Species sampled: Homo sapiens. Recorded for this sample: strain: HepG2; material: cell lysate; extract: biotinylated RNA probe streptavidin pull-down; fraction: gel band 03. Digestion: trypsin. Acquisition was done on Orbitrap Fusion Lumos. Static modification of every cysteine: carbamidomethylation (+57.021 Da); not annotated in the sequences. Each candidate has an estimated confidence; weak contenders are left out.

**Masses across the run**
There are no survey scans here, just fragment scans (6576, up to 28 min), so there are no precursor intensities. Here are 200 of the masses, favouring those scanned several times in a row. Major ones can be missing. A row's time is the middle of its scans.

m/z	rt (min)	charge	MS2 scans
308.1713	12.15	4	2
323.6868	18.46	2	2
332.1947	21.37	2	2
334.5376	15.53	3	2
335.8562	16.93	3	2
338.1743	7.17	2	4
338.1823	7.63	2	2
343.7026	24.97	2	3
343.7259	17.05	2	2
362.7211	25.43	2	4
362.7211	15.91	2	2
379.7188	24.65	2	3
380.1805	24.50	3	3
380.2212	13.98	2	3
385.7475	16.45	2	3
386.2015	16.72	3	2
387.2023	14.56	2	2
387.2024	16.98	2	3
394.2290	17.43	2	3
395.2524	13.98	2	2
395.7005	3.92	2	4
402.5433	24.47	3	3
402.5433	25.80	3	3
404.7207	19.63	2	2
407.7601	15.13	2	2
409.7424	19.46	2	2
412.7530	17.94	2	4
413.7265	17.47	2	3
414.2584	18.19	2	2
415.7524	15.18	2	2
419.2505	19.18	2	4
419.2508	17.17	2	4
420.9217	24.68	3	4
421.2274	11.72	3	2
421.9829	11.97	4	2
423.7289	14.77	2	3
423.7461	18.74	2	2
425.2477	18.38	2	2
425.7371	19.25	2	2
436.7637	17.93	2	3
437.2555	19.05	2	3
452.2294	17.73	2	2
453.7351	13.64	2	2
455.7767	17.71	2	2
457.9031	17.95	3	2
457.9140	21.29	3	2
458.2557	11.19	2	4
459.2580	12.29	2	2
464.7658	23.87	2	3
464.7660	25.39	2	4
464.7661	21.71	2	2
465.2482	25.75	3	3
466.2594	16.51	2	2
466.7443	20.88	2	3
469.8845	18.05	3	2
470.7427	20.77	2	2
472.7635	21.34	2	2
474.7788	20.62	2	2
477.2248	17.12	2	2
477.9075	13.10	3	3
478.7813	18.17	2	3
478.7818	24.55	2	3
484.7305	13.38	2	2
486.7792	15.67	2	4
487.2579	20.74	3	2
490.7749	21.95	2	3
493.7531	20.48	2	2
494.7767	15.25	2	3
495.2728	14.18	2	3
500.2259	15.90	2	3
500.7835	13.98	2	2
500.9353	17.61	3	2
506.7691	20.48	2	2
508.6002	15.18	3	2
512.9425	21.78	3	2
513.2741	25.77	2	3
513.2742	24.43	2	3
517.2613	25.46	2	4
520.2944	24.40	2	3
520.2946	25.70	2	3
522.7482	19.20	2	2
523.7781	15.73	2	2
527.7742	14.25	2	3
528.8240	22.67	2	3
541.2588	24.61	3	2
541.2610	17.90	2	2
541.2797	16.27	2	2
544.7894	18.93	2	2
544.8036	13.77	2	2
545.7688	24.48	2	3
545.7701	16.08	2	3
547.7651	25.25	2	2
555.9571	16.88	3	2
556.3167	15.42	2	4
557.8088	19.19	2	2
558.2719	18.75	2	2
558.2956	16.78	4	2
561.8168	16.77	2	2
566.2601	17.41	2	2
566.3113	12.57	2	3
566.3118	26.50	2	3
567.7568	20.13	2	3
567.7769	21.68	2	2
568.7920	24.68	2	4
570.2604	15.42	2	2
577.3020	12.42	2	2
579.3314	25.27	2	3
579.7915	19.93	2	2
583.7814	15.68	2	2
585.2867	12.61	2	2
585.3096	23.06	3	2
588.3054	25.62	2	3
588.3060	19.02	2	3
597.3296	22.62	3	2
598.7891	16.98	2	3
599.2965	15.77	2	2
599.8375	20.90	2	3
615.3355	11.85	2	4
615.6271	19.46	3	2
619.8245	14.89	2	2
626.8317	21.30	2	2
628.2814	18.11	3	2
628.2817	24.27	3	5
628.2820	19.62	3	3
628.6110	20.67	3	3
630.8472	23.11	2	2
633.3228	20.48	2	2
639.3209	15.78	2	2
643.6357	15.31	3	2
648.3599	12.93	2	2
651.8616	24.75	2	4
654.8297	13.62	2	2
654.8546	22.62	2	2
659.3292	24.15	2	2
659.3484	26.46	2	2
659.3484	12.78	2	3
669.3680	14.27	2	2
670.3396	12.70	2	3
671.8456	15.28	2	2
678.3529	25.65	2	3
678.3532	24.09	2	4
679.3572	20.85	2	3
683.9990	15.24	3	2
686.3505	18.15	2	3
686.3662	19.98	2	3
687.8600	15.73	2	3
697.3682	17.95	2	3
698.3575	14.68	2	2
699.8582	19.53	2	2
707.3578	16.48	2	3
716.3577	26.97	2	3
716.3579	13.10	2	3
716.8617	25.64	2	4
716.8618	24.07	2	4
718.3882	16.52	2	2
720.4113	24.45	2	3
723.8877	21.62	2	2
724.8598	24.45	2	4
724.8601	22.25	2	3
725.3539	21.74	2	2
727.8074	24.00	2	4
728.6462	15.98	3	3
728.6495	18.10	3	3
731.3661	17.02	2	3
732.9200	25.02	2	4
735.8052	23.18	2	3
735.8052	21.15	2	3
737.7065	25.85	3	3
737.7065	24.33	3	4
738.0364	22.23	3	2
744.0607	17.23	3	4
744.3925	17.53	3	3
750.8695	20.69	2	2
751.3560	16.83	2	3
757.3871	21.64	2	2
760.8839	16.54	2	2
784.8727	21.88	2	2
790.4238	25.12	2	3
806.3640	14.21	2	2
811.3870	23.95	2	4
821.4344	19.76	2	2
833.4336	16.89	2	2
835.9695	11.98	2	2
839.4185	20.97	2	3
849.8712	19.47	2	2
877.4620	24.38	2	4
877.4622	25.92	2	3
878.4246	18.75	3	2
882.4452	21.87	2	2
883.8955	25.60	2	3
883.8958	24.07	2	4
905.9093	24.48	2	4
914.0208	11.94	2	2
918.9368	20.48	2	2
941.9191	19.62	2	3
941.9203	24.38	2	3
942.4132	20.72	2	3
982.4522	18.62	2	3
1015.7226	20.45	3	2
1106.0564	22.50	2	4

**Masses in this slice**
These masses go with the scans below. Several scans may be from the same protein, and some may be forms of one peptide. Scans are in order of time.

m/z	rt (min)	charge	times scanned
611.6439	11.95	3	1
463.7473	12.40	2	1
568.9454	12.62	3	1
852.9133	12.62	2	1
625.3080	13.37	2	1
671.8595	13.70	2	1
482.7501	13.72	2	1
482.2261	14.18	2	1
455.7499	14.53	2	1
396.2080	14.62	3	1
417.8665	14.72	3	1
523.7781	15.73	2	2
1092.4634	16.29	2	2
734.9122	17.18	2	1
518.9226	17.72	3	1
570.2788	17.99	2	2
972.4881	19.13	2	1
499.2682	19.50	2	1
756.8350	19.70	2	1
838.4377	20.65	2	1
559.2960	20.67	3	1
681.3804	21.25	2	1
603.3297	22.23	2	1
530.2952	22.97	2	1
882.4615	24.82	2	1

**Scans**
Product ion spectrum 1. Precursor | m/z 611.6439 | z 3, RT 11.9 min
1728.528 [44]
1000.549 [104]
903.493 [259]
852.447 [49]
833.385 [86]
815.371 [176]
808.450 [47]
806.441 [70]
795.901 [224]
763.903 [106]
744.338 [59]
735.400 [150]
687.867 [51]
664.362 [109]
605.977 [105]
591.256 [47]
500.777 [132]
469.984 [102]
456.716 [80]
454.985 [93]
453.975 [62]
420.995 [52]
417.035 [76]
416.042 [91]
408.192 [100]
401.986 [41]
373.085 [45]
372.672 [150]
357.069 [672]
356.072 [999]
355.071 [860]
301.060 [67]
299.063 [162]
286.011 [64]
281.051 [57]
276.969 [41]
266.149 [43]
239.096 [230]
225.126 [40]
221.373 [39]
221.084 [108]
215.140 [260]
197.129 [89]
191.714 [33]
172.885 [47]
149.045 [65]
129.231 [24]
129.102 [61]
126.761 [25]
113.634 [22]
Rank 1: ELSEM[+15.9949]RAPPAATNSSKK
Confidence: 0.99
Lower-ranked matches: none
From: Nucleolar transcription factor 1 (UBTF, P17480)
What each peak is: 129.102 is y1-H2O; 215.140 is a2; 225.126 is b2-H2O; 266.149 is APP internal; 372.672 is b6-H2O(2+); 408.192 is b7-H2O(2+); 456.716 is b8-H2O(2+); 500.777 is y10(2+); 605.977 is parent-NH3(3+); 664.362 is y6; 687.867 is y13(2+); 735.400 is y7; 744.338 is b6-H2O; 763.903 is y15-CH4SO(2+); 795.901 is y15(2+); 806.441 is y8; 815.371 is b7-H2O; 833.385 is b7; 852.447 is y16(2+); 903.493 is y9; 1000.549 is y10

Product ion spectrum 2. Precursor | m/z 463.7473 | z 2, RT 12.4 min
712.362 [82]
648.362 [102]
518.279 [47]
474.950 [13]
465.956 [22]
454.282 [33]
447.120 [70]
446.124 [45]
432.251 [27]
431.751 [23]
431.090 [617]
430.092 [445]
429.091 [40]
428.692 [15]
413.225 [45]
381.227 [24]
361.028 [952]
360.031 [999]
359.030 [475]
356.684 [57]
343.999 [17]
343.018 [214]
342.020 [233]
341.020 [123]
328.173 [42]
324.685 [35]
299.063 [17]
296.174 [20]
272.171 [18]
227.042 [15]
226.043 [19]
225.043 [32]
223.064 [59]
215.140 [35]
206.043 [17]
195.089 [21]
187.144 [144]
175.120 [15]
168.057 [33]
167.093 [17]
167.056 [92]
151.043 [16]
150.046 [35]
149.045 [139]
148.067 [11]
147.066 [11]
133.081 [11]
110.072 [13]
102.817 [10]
Rank 1: TLGHVM[+15.9949]PR
Confidence: 0.90
Lower-ranked matches: none
From: 5'-3' exoribonuclease 2 (XRN2, Q9H0D6)
What each peak is: 110.072 is imm(H); 175.120 is y1; 187.144 is a2; 215.140 is b2; 272.171 is y2; 296.174 is y5-CH4SO(2+); 324.685 is y6-CH4SO(2+); 328.173 is y5(2+); 356.684 is y6(2+); 381.227 is y7-CH4SO(2+); 413.225 is y7(2+); 431.751 is parent-CH4SO(2+); 454.282 is y4-CH4SO; 518.279 is y4; 648.362 is y6-CH4SO; 712.362 is y6

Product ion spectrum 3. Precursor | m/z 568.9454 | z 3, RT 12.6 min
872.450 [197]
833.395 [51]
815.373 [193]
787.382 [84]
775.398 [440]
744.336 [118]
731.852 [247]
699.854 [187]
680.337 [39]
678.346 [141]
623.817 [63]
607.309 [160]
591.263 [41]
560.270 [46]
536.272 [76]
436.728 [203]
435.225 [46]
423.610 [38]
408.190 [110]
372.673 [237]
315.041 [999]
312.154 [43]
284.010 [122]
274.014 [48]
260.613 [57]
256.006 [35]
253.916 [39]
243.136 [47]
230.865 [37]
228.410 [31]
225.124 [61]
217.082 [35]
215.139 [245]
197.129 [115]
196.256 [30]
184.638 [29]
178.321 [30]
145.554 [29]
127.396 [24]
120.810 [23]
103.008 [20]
Against scan 1, the neutral mass is about 128.10 Da lighter. The peaks in common include scan 1's b7. Shifted by that mass: scan 1's y6 to 536.272 (y5 here), y7 to 607.309 (y6 here), y8 to 678.346 (y7 here), y9 to 775.398 (y8 here), y10 to 872.450 (y9 here).
Rank 1: ELSEM[+15.9949]RAPPAATNSSK
Confidence: 0.99
Lower-ranked matches: none
From: Nucleolar transcription factor 1 (UBTF, P17480)
What each peak is: 215.139 is a2; 217.082 is SE internal; 225.124 is b2-H2O; 243.136 is b2; 312.154 is b3-H2O; 372.673 is b6-H2O(2+); 408.190 is b7-H2O(2+); 435.225 is y4; 436.728 is y9(2+); 536.272 is y5; 607.309 is y6; 623.817 is y12(2+); 678.346 is y7; 699.854 is y14-CH4SO(2+); 731.852 is y14(2+); 744.336 is b6-H2O; 775.398 is y8; 815.373 is b7-H2O; 833.395 is b7; 872.450 is y9

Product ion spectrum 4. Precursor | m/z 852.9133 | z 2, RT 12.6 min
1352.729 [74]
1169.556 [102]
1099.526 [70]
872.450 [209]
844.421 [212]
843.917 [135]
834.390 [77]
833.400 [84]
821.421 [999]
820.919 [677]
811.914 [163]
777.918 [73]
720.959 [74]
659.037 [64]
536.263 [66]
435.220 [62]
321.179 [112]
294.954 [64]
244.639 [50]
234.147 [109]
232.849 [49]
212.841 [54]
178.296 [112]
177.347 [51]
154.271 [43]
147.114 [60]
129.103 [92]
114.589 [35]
The same neutral mass as scan 3, at another charge and at about the same time. The peaks in common include scan 3's y4, y5 and y9.
Rank 1: ELSEM[+15.9949]RAPPAATNSSK
Confidence: 0.90
Lower-ranked matches: none
From: Nucleolar transcription factor 1 (UBTF, P17480)
What each peak is: 129.103 is y1-H2O; 147.114 is y1; 234.147 is y2; 321.179 is y3; 435.220 is y4; 536.263 is y5; 820.919 is parent-CH4SO(2+); 821.421 is parent-CH4SO(2+)+i; 843.917 is parent-H2O(2+); 844.421 is parent-H2O(2+)+i; 872.450 is y9; 1169.556 is b11

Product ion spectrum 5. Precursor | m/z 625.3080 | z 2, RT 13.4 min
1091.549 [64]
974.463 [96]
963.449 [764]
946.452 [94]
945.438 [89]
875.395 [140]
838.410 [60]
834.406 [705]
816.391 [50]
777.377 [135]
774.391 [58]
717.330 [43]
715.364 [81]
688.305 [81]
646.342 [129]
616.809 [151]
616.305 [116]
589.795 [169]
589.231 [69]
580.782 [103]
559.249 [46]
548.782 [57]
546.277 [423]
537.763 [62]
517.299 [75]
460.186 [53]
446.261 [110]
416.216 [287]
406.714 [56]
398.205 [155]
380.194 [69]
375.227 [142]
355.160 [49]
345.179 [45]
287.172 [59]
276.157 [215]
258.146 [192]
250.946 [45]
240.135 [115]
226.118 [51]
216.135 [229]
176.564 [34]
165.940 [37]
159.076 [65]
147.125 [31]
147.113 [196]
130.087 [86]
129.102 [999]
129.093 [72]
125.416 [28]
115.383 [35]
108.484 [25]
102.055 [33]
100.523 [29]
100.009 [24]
Rank 1: ASKEGMEAAVEK
Confidence: 0.99
Lower-ranked matches: none
From: 5'-3' exoribonuclease 2 (XRN2, Q9H0D6)
What each peak is: 102.055 is imm(E); 129.102 is y1-H2O; 130.087 is y1-NH3; 147.113 is y1; 159.076 is b2; 216.135 is SK internal; 258.146 is y2-H2O; 276.157 is y2; 287.172 is b3; 345.179 is SKE internal; 375.227 is y3; 380.194 is y7-H2O(2+); 398.205 is b4-H2O; 416.216 is b4; 446.261 is y4; 517.299 is y5; 537.763 is y10-NH3(2+); 546.277 is y10(2+); 580.782 is y11-H2O(2+); 589.795 is y11(2+); 616.305 is parent-H2O(2+); 616.809 is parent-H2O(2+)+i; 646.342 is y6; 777.377 is y7; 816.391 is y8-H2O; 834.406 is y8; 875.395 is b9; 945.438 is y9-H2O; 963.449 is y9; 974.463 is b10; 1091.549 is y10

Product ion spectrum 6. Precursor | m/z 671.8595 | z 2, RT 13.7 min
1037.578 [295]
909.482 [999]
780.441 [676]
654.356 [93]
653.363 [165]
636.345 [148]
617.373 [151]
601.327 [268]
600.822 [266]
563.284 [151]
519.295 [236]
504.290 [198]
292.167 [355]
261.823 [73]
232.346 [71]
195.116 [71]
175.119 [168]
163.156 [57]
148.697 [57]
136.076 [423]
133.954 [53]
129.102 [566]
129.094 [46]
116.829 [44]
Rank 1: AAYKEYISNKR
Confidence: 0.99
Lower-ranked matches: none
From: Nucleolar transcription factor 1 (UBTF, P17480)
What each peak is: 136.076 is imm(Y); 175.119 is y1; 292.167 is YK internal; 504.290 is y4; 519.295 is y8(2+); 563.284 is b5; 600.822 is y9(2+); 601.327 is y9(2+)+i; 617.373 is y5; 636.345 is y10(2+); 780.441 is y6; 909.482 is y7; 1037.578 is y8

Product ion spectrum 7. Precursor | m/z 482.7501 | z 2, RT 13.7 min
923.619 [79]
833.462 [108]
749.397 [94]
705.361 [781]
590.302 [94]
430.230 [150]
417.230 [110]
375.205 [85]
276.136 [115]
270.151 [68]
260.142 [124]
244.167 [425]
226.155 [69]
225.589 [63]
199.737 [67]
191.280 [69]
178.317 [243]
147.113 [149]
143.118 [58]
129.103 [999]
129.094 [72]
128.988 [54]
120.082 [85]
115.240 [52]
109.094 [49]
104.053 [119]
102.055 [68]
Rank 1: MKFQGEPK
Confidence: 0.99
Lower-ranked matches: none
From: Nucleolar transcription factor 1 (UBTF, P17480)
What each peak is: 102.055 is imm(E); 104.053 is imm(M); 120.082 is imm(F); 129.103 is y1-H2O; 147.113 is y1; 226.155 is y2-H2O; 244.167 is y2; 260.142 is b2; 276.136 is FQ internal; 417.230 is y7(2+); 430.230 is y4; 705.361 is y6; 833.462 is y7

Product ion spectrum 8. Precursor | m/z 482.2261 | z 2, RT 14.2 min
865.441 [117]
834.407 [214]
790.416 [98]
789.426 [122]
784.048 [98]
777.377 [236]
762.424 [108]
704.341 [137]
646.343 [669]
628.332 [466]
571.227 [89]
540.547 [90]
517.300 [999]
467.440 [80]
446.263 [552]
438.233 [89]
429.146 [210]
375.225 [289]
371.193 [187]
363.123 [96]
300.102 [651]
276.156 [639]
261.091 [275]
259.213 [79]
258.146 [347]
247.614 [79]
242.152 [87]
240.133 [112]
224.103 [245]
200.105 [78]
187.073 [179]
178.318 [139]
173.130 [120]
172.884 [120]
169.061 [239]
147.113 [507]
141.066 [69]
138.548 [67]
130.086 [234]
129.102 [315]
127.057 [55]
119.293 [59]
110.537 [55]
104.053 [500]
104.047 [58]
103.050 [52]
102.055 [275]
Against scan 5, the neutral mass is about 286.16 Da lighter. Shared peaks include that scan's y1, y2, y3, y4, y5, y6, y7 and y8.
Rank 1: EGMEAAVEK
Confidence: 0.99
Lower-ranked matches: none
From: 5'-3' exoribonuclease 2 (XRN2, Q9H0D6)
What each peak is: 102.055 is a1; 104.053 is imm(M); 129.102 is y1-H2O; 130.086 is y1-NH3; 147.113 is y1; 169.061 is b2-H2O; 187.073 is b2; 242.152 is AAV internal; 258.146 is y2-H2O; 261.091 is ME internal; 276.156 is y2; 300.102 is b3-H2O; 371.193 is EAAV internal; 375.225 is y3; 429.146 is b4-H2O; 446.263 is y4; 517.300 is y5; 571.227 is b6-H2O; 628.332 is y6-H2O; 646.343 is y6; 777.377 is y7; 834.407 is y8

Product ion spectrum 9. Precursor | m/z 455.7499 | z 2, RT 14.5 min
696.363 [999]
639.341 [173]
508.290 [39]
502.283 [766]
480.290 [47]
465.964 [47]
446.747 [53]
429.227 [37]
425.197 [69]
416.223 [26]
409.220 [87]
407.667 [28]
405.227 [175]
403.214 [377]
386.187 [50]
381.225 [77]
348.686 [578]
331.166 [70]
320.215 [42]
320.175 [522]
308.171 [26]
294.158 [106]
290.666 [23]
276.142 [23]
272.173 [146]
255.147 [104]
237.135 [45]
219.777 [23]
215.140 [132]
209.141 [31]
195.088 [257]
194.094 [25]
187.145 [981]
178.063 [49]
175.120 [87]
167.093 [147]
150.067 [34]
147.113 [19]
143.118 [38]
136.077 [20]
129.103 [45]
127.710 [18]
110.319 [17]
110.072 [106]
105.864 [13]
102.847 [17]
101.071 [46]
Compared with scan 2, the neutral mass is about 15.99 Da lighter. Shared peaks include that scan's b2, y1 and y2. Moved by the same mass, divided by the ion's charge: that scan's y4 to 502.283, y5(2+) to 320.175, y6 to 696.363, y6(2+) to 348.686, y7(2+) to 405.227.
Rank 1: TLGHVMPR
Confidence: 0.99
Lower-ranked matches: none
From: 5'-3' exoribonuclease 2 (XRN2, Q9H0D6)
What each peak is: 110.072 is imm(H); 167.093 is GH-CO internal; 175.120 is y1; 187.145 is a2; 195.088 is GH internal; 209.141 is HV-CO internal; 215.140 is b2; 237.135 is HV internal; 255.147 is y2-NH3; 272.173 is y2; 294.158 is GHV internal; 308.171 is LGH internal; 320.175 is y5(2+); 348.686 is y6(2+); 381.225 is a4; 386.187 is y3-NH3; 403.214 is y3; 405.227 is y7(2+); 409.220 is b4; 425.197 is GHVM internal; 446.747 is parent-H2O(2+); 502.283 is y4; 508.290 is b5; 639.341 is y5; 696.363 is y6

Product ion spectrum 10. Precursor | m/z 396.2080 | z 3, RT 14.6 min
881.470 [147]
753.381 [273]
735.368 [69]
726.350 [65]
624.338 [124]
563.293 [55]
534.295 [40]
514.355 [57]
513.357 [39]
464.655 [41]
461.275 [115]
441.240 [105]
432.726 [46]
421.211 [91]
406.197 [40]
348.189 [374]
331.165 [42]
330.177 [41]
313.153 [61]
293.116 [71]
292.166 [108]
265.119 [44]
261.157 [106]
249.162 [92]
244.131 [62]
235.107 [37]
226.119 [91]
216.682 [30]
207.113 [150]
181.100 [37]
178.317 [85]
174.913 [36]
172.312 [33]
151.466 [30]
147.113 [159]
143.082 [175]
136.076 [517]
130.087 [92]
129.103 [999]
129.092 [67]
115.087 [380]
Relative to scan 6, the neutral mass is about 156.10 Da lighter. The peaks in common include scan 6's b5. Moved by the same mass: that scan's y4 to 348.189 (y3 here), y5 to 461.275 (y4 here), y6 to 624.338 (y5 here), y7 to 753.381 (y6 here), y8 to 881.470 (y7 here).
Rank 1: AAYKEYISNK
Confidence: 0.99
Lower-ranked matches: none
From: Nucleolar transcription factor 1 (UBTF, P17480)
What each peak is: 115.087 is a2; 129.103 is y1-H2O; 130.087 is y1-NH3; 136.076 is imm(Y); 143.082 is b2; 147.113 is y1; 207.113 is AY-CO internal; 235.107 is AY internal; 244.131 is y2-NH3; 261.157 is y2; 265.119 is EY-CO internal; 292.166 is YK internal; 293.116 is EY internal; 330.177 is y3-H2O; 331.165 is y3-NH3; 348.189 is y3; 406.197 is EYI internal; 421.211 is YKE internal; 432.726 is y7-NH3(2+); 441.240 is y7(2+); 461.275 is y4; 534.295 is KEYI internal; 563.293 is b5; 624.338 is y5; 726.350 is b6; 735.368 is y6-H2O; 753.381 is y6; 881.470 is y7

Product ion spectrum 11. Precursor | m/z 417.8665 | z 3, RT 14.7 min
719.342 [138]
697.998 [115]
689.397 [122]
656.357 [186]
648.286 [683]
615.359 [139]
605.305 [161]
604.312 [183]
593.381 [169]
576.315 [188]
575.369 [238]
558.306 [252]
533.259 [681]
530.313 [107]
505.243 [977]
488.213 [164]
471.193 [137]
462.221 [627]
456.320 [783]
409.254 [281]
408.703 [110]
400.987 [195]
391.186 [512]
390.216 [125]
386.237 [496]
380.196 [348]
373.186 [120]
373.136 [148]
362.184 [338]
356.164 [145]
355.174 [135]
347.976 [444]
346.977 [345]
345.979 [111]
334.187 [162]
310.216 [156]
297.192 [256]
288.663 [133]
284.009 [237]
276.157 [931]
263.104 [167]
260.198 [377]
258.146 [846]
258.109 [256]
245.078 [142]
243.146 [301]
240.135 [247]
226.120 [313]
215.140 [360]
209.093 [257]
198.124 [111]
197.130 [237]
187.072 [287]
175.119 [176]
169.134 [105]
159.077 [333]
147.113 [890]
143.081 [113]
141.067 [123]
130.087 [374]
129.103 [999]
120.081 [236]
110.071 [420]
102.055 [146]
Rank 1: NKFDVDAADEK
Confidence: 0.99
Lower-ranked matches: none
From: 5'-3' exoribonuclease 2 (XRN2, Q9H0D6)
What each peak is: 102.055 is imm(E); 120.081 is imm(F); 129.103 is y1-H2O; 130.087 is y1-NH3; 143.081 is AA internal; 147.113 is y1; 159.077 is DA-CO internal; 187.072 is DA internal; 226.120 is b2-NH3; 243.146 is b2; 245.078 is DE internal; 258.109 is DAA internal; 258.146 is y2-H2O; 263.104 is FD internal; 276.157 is y2; 373.136 is DAAD internal; 373.186 is b3-NH3; 390.216 is b3; 391.186 is y3; 462.221 is y4; 488.213 is b4-NH3; 505.243 is b4; 533.259 is y5; 576.315 is a5; 604.312 is b5; 648.286 is y6; 719.342 is b6

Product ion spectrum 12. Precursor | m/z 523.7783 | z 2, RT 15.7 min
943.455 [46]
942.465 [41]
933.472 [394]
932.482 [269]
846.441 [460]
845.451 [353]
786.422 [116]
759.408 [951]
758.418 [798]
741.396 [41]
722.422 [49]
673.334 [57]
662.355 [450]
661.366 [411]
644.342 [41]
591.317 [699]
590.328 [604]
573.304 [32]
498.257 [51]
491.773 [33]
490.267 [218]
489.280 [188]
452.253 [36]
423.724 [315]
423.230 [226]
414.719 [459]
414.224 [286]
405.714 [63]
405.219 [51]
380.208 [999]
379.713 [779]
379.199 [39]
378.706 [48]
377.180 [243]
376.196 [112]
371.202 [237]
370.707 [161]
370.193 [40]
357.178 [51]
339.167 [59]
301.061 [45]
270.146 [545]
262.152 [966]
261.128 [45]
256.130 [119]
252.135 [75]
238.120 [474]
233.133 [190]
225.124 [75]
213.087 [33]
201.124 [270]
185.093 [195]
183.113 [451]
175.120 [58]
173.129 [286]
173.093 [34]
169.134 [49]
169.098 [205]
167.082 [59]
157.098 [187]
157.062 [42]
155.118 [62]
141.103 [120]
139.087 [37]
Rank 1: no peptide assigned
Some peaks fit a peptide that may have been co-isolated: LSSPATLNSR (2+), giving 175.120 is y1; 201.124 is b2; 262.152 is y2; 376.196 is y3; 489.280 is y4; 590.328 is y5; 661.366 is y6; 758.418 is y7; 845.451 is y8; 932.482 is y9

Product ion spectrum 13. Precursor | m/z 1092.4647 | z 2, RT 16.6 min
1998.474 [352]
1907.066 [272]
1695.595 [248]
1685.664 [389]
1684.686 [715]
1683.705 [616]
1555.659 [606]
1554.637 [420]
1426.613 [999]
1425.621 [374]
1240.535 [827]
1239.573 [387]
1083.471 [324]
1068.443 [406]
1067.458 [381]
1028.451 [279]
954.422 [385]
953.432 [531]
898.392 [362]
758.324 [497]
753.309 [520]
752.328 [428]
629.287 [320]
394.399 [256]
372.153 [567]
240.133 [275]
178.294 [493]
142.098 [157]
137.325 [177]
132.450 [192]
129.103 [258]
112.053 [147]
Rank 1: AGNEKEEGETADTVGCCSLR isolated at M+1
Confidence: 0.85
Lower-ranked matches: anything else (0.15)
From: DNA topoisomerase 1 (TOP1, P11387)
What each peak is: 372.153 is b4; 629.287 is b6; 752.328 is y6; 758.324 is b7; 1067.458 is y9; 1083.471 is parent-NH3(2+); 1425.621 is y13; 1426.613 is y13+i; 1554.637 is y14; 1683.705 is y15

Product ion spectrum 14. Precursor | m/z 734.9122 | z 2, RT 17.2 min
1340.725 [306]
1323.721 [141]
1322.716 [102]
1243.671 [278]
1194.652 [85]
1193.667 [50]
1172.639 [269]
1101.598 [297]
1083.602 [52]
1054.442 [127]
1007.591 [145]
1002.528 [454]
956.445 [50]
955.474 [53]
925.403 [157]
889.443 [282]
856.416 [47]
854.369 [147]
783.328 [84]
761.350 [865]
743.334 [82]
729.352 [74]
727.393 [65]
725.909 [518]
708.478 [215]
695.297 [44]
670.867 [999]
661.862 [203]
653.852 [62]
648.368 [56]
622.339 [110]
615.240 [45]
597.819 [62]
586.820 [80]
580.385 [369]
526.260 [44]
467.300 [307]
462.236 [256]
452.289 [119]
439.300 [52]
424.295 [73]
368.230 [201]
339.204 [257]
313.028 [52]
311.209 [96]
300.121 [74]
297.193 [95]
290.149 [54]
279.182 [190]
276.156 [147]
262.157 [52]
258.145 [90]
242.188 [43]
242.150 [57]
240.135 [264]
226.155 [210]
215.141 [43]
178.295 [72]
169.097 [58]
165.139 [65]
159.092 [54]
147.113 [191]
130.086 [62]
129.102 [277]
Rank 1: KPAAVLKPSDWEK
Confidence: 0.99
Lower-ranked matches: none
From: 5'-3' exoribonuclease 2 (XRN2, Q9H0D6)
What each peak is: 129.102 is y1-H2O; 130.086 is y1-NH3; 147.113 is y1; 159.092 is imm(W); 169.097 is PA internal; 226.155 is b2; 240.135 is PAA internal; 242.150 is AAV internal; 242.188 is LK internal; 258.145 is y2-H2O; 276.156 is y2; 279.182 is b3-H2O; 297.193 is b3; 300.121 is PSD internal; 339.204 is PAAV internal; 368.230 is b4; 452.289 is PAAVL internal; 462.236 is y3; 467.300 is b5; 580.385 is b6; 586.820 is y10(2+); 615.240 is PSDWE internal; 622.339 is y11(2+); 661.862 is b12(2+); 670.867 is y12(2+); 708.478 is b7; 725.909 is parent-H2O(2+); 743.334 is y6-H2O; 761.350 is y6; 889.443 is y7; 1002.528 is y8; 1007.591 is b10; 1101.598 is y9; 1172.639 is y10; 1193.667 is b11; 1243.671 is y11; 1322.716 is b12; 1323.721 is b12+i; 1340.725 is y12

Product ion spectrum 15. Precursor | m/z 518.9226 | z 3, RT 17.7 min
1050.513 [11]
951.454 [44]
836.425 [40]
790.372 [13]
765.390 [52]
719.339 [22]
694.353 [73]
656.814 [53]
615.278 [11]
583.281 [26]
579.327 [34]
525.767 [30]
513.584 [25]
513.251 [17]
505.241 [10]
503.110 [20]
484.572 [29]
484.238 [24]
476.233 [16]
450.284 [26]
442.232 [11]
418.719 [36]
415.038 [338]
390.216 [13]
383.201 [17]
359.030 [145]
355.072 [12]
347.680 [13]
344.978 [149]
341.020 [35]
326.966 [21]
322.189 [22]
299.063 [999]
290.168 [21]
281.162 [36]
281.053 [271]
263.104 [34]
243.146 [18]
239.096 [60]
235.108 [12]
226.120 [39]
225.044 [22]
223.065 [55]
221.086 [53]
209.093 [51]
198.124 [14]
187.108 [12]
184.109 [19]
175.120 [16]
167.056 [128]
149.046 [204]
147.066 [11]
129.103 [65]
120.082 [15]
Compared with scan 11, this peptide measures about 303.17 Da heavier. The peaks in common include that scan's b2, b3, b4 and b6. Shifted by that mass: scan 11's y1 to 450.284 (y3 here), y2 to 579.327 (y4 here), y3 to 694.353 (y5 here), y4 to 765.390 (y6 here), y5 to 836.425 (y7 here).
Rank 1: NKFDVDAADEKFR
Confidence: 0.99
Lower-ranked matches: none
From: 5'-3' exoribonuclease 2 (XRN2, Q9H0D6)
What each peak is: 120.082 is imm(F); 175.120 is y1; 226.120 is b2-NH3; 243.146 is b2; 281.162 is y4-H2O(2+); 290.168 is y4(2+); 322.189 is y2; 347.680 is y5(2+); 383.201 is y6(2+); 390.216 is b3; 418.719 is y7(2+); 450.284 is y3; 476.233 is y8(2+); 505.241 is b4; 513.251 is parent-NH3(3+); 513.584 is parent-NH3(3+)+i; 525.767 is y9(2+); 579.327 is y4; 583.281 is y10(2+); 656.814 is y11(2+); 694.353 is y5; 719.339 is b6; 765.390 is y6; 790.372 is b7; 836.425 is y7; 951.454 is y8

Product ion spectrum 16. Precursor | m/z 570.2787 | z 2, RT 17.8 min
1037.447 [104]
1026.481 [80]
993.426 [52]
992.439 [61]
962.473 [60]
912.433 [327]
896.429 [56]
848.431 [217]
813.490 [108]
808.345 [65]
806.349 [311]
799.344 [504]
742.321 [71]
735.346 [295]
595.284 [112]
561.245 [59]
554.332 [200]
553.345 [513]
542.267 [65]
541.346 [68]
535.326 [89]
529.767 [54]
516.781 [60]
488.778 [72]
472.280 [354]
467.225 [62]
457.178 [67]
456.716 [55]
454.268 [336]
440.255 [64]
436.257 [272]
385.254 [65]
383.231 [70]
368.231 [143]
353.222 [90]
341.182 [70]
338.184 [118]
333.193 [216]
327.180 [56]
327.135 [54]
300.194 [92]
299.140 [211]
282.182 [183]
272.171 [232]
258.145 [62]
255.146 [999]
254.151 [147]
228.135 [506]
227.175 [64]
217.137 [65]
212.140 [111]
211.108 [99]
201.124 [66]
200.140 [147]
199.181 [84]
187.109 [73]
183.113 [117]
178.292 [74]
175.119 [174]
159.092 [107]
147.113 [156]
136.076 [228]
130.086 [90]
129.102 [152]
Rank 1: LNLGM[+15.9949]QEYR
Confidence: 0.99
Lower-ranked matches: none
From: Lysine-specific demethylase 9 (RSBN1, Q5VWQ0)
What each peak is: 136.076 is imm(Y); 175.119 is y1; 200.140 is a2; 211.108 is b2-NH3; 228.135 is b2; 338.184 is y2; 456.716 is y7(2+); 467.225 is y3; 595.284 is y4; 735.346 is y6-CH4SO; 742.321 is y5; 799.344 is y6; 848.431 is y7-CH4SO; 912.433 is y7; 962.473 is y8-CH4SO

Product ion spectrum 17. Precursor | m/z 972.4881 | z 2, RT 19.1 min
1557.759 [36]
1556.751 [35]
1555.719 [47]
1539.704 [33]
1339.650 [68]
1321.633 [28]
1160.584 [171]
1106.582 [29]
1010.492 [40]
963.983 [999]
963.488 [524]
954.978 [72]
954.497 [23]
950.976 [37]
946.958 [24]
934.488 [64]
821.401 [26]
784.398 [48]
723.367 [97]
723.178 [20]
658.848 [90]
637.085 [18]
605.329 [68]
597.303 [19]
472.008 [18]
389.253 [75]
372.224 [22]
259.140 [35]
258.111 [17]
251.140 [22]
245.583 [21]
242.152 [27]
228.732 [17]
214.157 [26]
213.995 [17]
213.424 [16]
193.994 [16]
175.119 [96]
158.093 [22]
Rank 1: QLQEERPELSESELTR
Confidence: 0.99
Lower-ranked matches: none
From: Nucleolar transcription factor 1 (UBTF, P17480)
What each peak is: 158.093 is y1-NH3; 175.119 is y1; 214.157 is a2; 242.152 is b2; 258.111 is QE internal; 259.140 is y2-NH3; 372.224 is y3-NH3; 389.253 is y3; 597.303 is b10-NH3(2+); 605.329 is y5; 658.848 is y11(2+); 723.367 is y12(2+); 784.398 is b6; 821.401 is y7; 934.488 is y8; 963.488 is parent-H2O(2+); 963.983 is parent-NH3(2+); 1010.492 is b8; 1160.584 is y10; 1321.633 is b11-H2O; 1339.650 is b11; 1555.719 is b13; 1556.751 is y13-H2O; 1557.759 is y13-NH3

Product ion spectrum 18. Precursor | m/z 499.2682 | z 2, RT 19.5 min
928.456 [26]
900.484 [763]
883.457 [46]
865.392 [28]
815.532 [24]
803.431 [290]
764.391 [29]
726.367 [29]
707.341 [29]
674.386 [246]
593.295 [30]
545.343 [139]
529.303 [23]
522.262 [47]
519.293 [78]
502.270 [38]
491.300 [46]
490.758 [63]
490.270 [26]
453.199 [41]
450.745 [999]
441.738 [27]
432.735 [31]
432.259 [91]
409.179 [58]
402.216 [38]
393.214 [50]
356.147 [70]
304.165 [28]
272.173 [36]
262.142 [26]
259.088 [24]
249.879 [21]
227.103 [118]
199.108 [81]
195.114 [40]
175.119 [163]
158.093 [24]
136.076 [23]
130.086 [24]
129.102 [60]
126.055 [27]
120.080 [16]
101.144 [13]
Rank 1: PPEEIKER
Confidence: 0.99
Lower-ranked matches: none
From: 5'-3' exoribonuclease 2 (XRN2, Q9H0D6)
What each peak is: 158.093 is y1-NH3; 175.119 is y1; 195.114 is b2; 199.108 is PE-CO internal; 227.103 is PE internal; 304.165 is y2; 356.147 is PEE internal; 393.214 is y6-H2O(2+); 402.216 is y6(2+); 432.259 is y3; 441.738 is y7-H2O(2+); 450.745 is y7(2+); 453.199 is b4; 490.270 is parent-H2O(2+); 490.758 is parent-NH3(2+); 545.343 is y4; 674.386 is y5; 726.367 is PEEIKE internal; 803.431 is y6; 883.457 is y7-NH3; 900.484 is y7

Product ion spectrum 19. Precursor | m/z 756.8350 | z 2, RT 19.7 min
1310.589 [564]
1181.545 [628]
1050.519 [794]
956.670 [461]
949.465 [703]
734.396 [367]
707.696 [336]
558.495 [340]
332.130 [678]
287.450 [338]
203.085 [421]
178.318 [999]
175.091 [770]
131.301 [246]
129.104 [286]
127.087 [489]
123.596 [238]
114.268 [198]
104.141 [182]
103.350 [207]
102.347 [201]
Rank 1: AMEMTWNNMEKK
Confidence: 0.90
Lower-ranked matches: none
From: Nucleolar transcription factor 1 (UBTF, P17480)
What each peak is: 129.104 is y1-H2O; 175.091 is a2; 203.085 is b2; 332.130 is b3; 949.465 is y7; 1050.519 is y8; 1181.545 is y9; 1310.589 is y10

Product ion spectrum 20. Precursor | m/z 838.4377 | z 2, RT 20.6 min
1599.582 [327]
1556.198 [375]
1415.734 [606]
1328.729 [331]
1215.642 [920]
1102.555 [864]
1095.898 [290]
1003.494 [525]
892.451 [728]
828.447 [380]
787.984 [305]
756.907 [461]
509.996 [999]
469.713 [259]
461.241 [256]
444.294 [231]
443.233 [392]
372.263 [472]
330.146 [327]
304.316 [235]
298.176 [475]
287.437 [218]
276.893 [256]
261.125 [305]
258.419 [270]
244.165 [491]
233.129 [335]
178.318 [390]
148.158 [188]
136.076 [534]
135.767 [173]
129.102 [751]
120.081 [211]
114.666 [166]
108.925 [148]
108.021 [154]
Rank 1: YPSIIVNCVEEKPK
Confidence: 0.99
Lower-ranked matches: none
From: 5'-3' exoribonuclease 2 (XRN2, Q9H0D6)
What each peak is: 129.102 is y1-H2O; 136.076 is imm(Y); 233.129 is a2; 244.165 is y2; 261.125 is b2; 298.176 is PSI internal; 330.146 is b3-H2O; 372.263 is y3; 443.233 is b4-H2O; 461.241 is b4; 756.907 is y13(2+); 1003.494 is y8; 1102.555 is y9; 1215.642 is y10; 1328.729 is y11; 1415.734 is y12

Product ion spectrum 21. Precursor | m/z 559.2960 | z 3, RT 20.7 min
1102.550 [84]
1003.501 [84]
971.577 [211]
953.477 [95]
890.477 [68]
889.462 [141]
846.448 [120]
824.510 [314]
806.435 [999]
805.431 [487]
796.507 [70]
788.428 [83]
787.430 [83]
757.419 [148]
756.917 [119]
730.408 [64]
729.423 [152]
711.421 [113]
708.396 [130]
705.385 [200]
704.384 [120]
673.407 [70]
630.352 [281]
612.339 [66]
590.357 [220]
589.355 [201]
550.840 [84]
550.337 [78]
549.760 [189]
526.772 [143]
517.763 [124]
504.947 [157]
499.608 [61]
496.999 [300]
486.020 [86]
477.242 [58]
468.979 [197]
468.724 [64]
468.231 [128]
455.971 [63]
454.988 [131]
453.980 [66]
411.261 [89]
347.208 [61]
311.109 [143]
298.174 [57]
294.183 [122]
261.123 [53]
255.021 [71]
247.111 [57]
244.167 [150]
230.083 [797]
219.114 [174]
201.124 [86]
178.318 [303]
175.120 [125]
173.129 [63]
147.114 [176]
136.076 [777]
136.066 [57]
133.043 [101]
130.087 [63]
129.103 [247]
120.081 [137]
The same neutral mass as scan 20, in a different charge state and at about the same time. Shared peaks include scan 20's b2, y2, y8, y9 and y13(2+).
Rank 1: YPSIIVNCVEEKPK
Confidence: 0.99
Lower-ranked matches: none
From: 5'-3' exoribonuclease 2 (XRN2, Q9H0D6)
What each peak is: 129.103 is y1-H2O; 130.087 is y1-NH3; 133.043 is imm(C(cam)); 136.076 is imm(Y); 147.114 is y1; 244.167 is y2; 261.123 is b2; 411.261 is PSII internal; 504.947 is y13(3+); 612.339 is y5-H2O; 630.352 is y5; 673.407 is b6; 708.396 is y12(2+); 711.421 is y6-H2O; 729.423 is y6; 756.917 is y13(2+); 757.419 is y13(2+)+i; 787.430 is b7; 788.428 is b7+i; 889.462 is y7; 1003.501 is y8; 1102.550 is y9

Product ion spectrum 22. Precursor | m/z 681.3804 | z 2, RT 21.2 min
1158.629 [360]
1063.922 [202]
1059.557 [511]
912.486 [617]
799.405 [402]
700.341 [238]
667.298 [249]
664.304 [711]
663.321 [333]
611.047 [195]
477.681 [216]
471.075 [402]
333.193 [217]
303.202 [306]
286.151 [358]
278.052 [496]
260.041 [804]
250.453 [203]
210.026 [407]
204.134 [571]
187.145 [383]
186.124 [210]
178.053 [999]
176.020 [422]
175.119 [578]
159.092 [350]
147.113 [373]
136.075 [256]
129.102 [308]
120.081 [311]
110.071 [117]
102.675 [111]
Rank 1: RNSLGGDVLFVGK
Confidence: 0.99
Lower-ranked matches: none
From: 5'-3' exoribonuclease 2 (XRN2, Q9H0D6)
What each peak is: 120.081 is imm(F); 129.102 is y1-H2O; 147.113 is y1; 186.124 is y2-H2O; 204.134 is y2; 303.202 is y3; 700.341 is b7; 799.405 is b8; 912.486 is b9; 1059.557 is b10; 1158.629 is b11

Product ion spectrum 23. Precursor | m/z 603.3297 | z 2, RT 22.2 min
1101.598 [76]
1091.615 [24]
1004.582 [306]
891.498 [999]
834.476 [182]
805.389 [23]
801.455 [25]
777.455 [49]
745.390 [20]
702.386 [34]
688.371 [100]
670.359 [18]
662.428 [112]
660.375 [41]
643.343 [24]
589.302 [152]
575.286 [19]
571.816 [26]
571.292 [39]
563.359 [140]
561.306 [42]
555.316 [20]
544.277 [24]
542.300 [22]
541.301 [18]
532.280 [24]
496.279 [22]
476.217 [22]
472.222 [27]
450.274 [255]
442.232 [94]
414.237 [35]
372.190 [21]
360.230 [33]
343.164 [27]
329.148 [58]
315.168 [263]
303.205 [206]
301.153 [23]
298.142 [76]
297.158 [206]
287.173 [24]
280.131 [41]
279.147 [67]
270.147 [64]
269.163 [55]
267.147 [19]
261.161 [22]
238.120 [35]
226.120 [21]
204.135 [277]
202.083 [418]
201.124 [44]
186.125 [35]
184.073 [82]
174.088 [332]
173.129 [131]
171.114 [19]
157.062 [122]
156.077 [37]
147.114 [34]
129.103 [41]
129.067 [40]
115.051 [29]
Against scan 22, the neutral mass is about 156.10 Da lighter. The peaks in common include that scan's y1, y2 and y3.
Rank 1: NSLGGDVLFVGK
Confidence: 0.99
Lower-ranked matches: none
From: 5'-3' exoribonuclease 2 (XRN2, Q9H0D6)
What each peak is: 115.051 is GG internal; 129.103 is y1-H2O; 147.114 is y1; 171.114 is LG internal; 173.129 is SL-CO internal; 174.088 is a2; 184.073 is b2-H2O; 186.125 is y2-H2O; 201.124 is SL internal; 202.083 is b2; 204.135 is y2; 261.161 is LF internal; 287.173 is a3; 297.158 is b3-H2O; 298.142 is b3-NH3; 303.205 is y3; 315.168 is b3; 329.148 is GGDV internal; 343.164 is LGGD internal; 360.230 is VLF internal; 372.190 is b4; 450.274 is y4; 563.359 is y5; 662.428 is y6; 777.455 is y7; 834.476 is y8; 891.498 is y9; 1004.582 is y10; 1091.615 is y11

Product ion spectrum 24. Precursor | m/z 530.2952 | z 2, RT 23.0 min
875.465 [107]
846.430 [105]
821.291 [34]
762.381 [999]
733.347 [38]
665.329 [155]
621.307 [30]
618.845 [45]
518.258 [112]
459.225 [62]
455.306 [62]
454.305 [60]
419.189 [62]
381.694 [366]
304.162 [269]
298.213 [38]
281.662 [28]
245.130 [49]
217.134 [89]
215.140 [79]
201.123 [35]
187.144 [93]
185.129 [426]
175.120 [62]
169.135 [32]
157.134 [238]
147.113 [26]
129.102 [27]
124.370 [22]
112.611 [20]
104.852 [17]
Rank 1: ALLPFVDER
Confidence: 0.99
Lower-ranked matches: none
From: 5'-3' exoribonuclease 2 (XRN2, Q9H0D6)
What each peak is: 157.134 is a2; 175.120 is y1; 185.129 is b2; 217.134 is PF-CO internal; 245.130 is PF internal; 298.213 is b3; 304.162 is y2; 381.694 is y6(2+); 419.189 is y3; 459.225 is PFVD internal; 518.258 is y4; 665.329 is y5; 762.381 is y6; 875.465 is y7

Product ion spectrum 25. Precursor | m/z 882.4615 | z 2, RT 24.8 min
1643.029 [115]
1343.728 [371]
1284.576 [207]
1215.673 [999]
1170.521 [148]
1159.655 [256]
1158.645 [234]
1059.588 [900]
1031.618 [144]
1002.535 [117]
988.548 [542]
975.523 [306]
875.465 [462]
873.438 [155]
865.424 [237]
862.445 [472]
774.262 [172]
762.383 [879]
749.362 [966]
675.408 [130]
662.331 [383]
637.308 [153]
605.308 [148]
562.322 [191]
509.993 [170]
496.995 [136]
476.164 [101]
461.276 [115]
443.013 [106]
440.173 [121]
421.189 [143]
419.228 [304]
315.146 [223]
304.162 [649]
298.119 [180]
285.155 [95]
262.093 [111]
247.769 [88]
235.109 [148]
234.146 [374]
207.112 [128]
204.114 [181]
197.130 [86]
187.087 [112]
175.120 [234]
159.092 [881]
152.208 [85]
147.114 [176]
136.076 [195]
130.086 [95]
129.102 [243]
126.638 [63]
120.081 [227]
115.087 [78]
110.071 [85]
Relative to scan 24, this peptide measures about 704.33 Da heavier. The peaks in common include scan 24's y1, y2, y6 and y7. Moved by the same mass: that scan's b3 to 1002.535 (b9 here).
Rank 1: YAWQGVALLPFVDER
Confidence: 0.99
Lower-ranked matches: none
From: 5'-3' exoribonuclease 2 (XRN2, Q9H0D6)
What each peak is: 120.081 is imm(F); 136.076 is imm(Y); 159.092 is imm(W); 175.120 is y1; 207.112 is a2; 235.109 is b2; 285.155 is QGV internal; 304.162 is y2; 315.146 is WQ internal; 421.189 is b3; 762.383 is y6; 875.465 is y7; 988.548 is y8; 1002.535 is b9; 1059.588 is y9; 1158.645 is y10; 1159.655 is y10+i; 1215.673 is y11; 1343.728 is y12

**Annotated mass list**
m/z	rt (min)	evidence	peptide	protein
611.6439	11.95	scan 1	ELSEM[+15.9949]RAPPAATNSSKK	UBTF
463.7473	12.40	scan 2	TLGHVM[+15.9949]PR	XRN2
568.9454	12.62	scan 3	ELSEM[+15.9949]RAPPAATNSSK	UBTF
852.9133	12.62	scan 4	ELSEM[+15.9949]RAPPAATNSSK	UBTF
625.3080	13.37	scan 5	ASKEGMEAAVEK	XRN2
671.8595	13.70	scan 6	AAYKEYISNKR	UBTF
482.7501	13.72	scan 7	MKFQGEPK	UBTF
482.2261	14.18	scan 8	EGMEAAVEK	XRN2
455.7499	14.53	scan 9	TLGHVMPR	XRN2
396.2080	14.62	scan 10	AAYKEYISNK	UBTF
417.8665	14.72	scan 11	NKFDVDAADEK	XRN2
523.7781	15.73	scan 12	unassigned	-
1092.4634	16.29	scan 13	AGNEKEEGETADTVGCCSLR isolated at M+1	TOP1
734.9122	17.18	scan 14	KPAAVLKPSDWEK	XRN2
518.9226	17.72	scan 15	NKFDVDAADEKFR	XRN2
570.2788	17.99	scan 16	LNLGM[+15.9949]QEYR	RSBN1
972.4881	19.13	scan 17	QLQEERPELSESELTR	UBTF
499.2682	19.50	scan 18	PPEEIKER	XRN2
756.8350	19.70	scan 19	AMEMTWNNMEKK	UBTF
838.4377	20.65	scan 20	YPSIIVNCVEEKPK	XRN2
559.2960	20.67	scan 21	YPSIIVNCVEEKPK	XRN2
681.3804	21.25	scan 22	RNSLGGDVLFVGK	XRN2
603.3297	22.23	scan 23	NSLGGDVLFVGK	XRN2
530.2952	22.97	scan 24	ALLPFVDER	XRN2
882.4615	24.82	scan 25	YAWQGVALLPFVDER	XRN2

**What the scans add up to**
- Scans 1, 3, 4, 6, 7, 10, 17 and 19: 7 peptides of Nucleolar transcription factor 1 (UBTF, P17480). These scans cover residues 424-439, 514-525, 544-568 and 643-653 of its 764 residues.
- Scans 2, 5, 8, 9, 11, 14, 15, 18, 20, 21, 22, 23, 24 and 25: 12 peptides of 5'-3' exoribonuclease 2 (XRN2, Q9H0D6). These scans cover residues 14-27, 121-132, 147-154, 523-535, 642-656, 676-688, 776-788 and 817-824 of its 950 residues.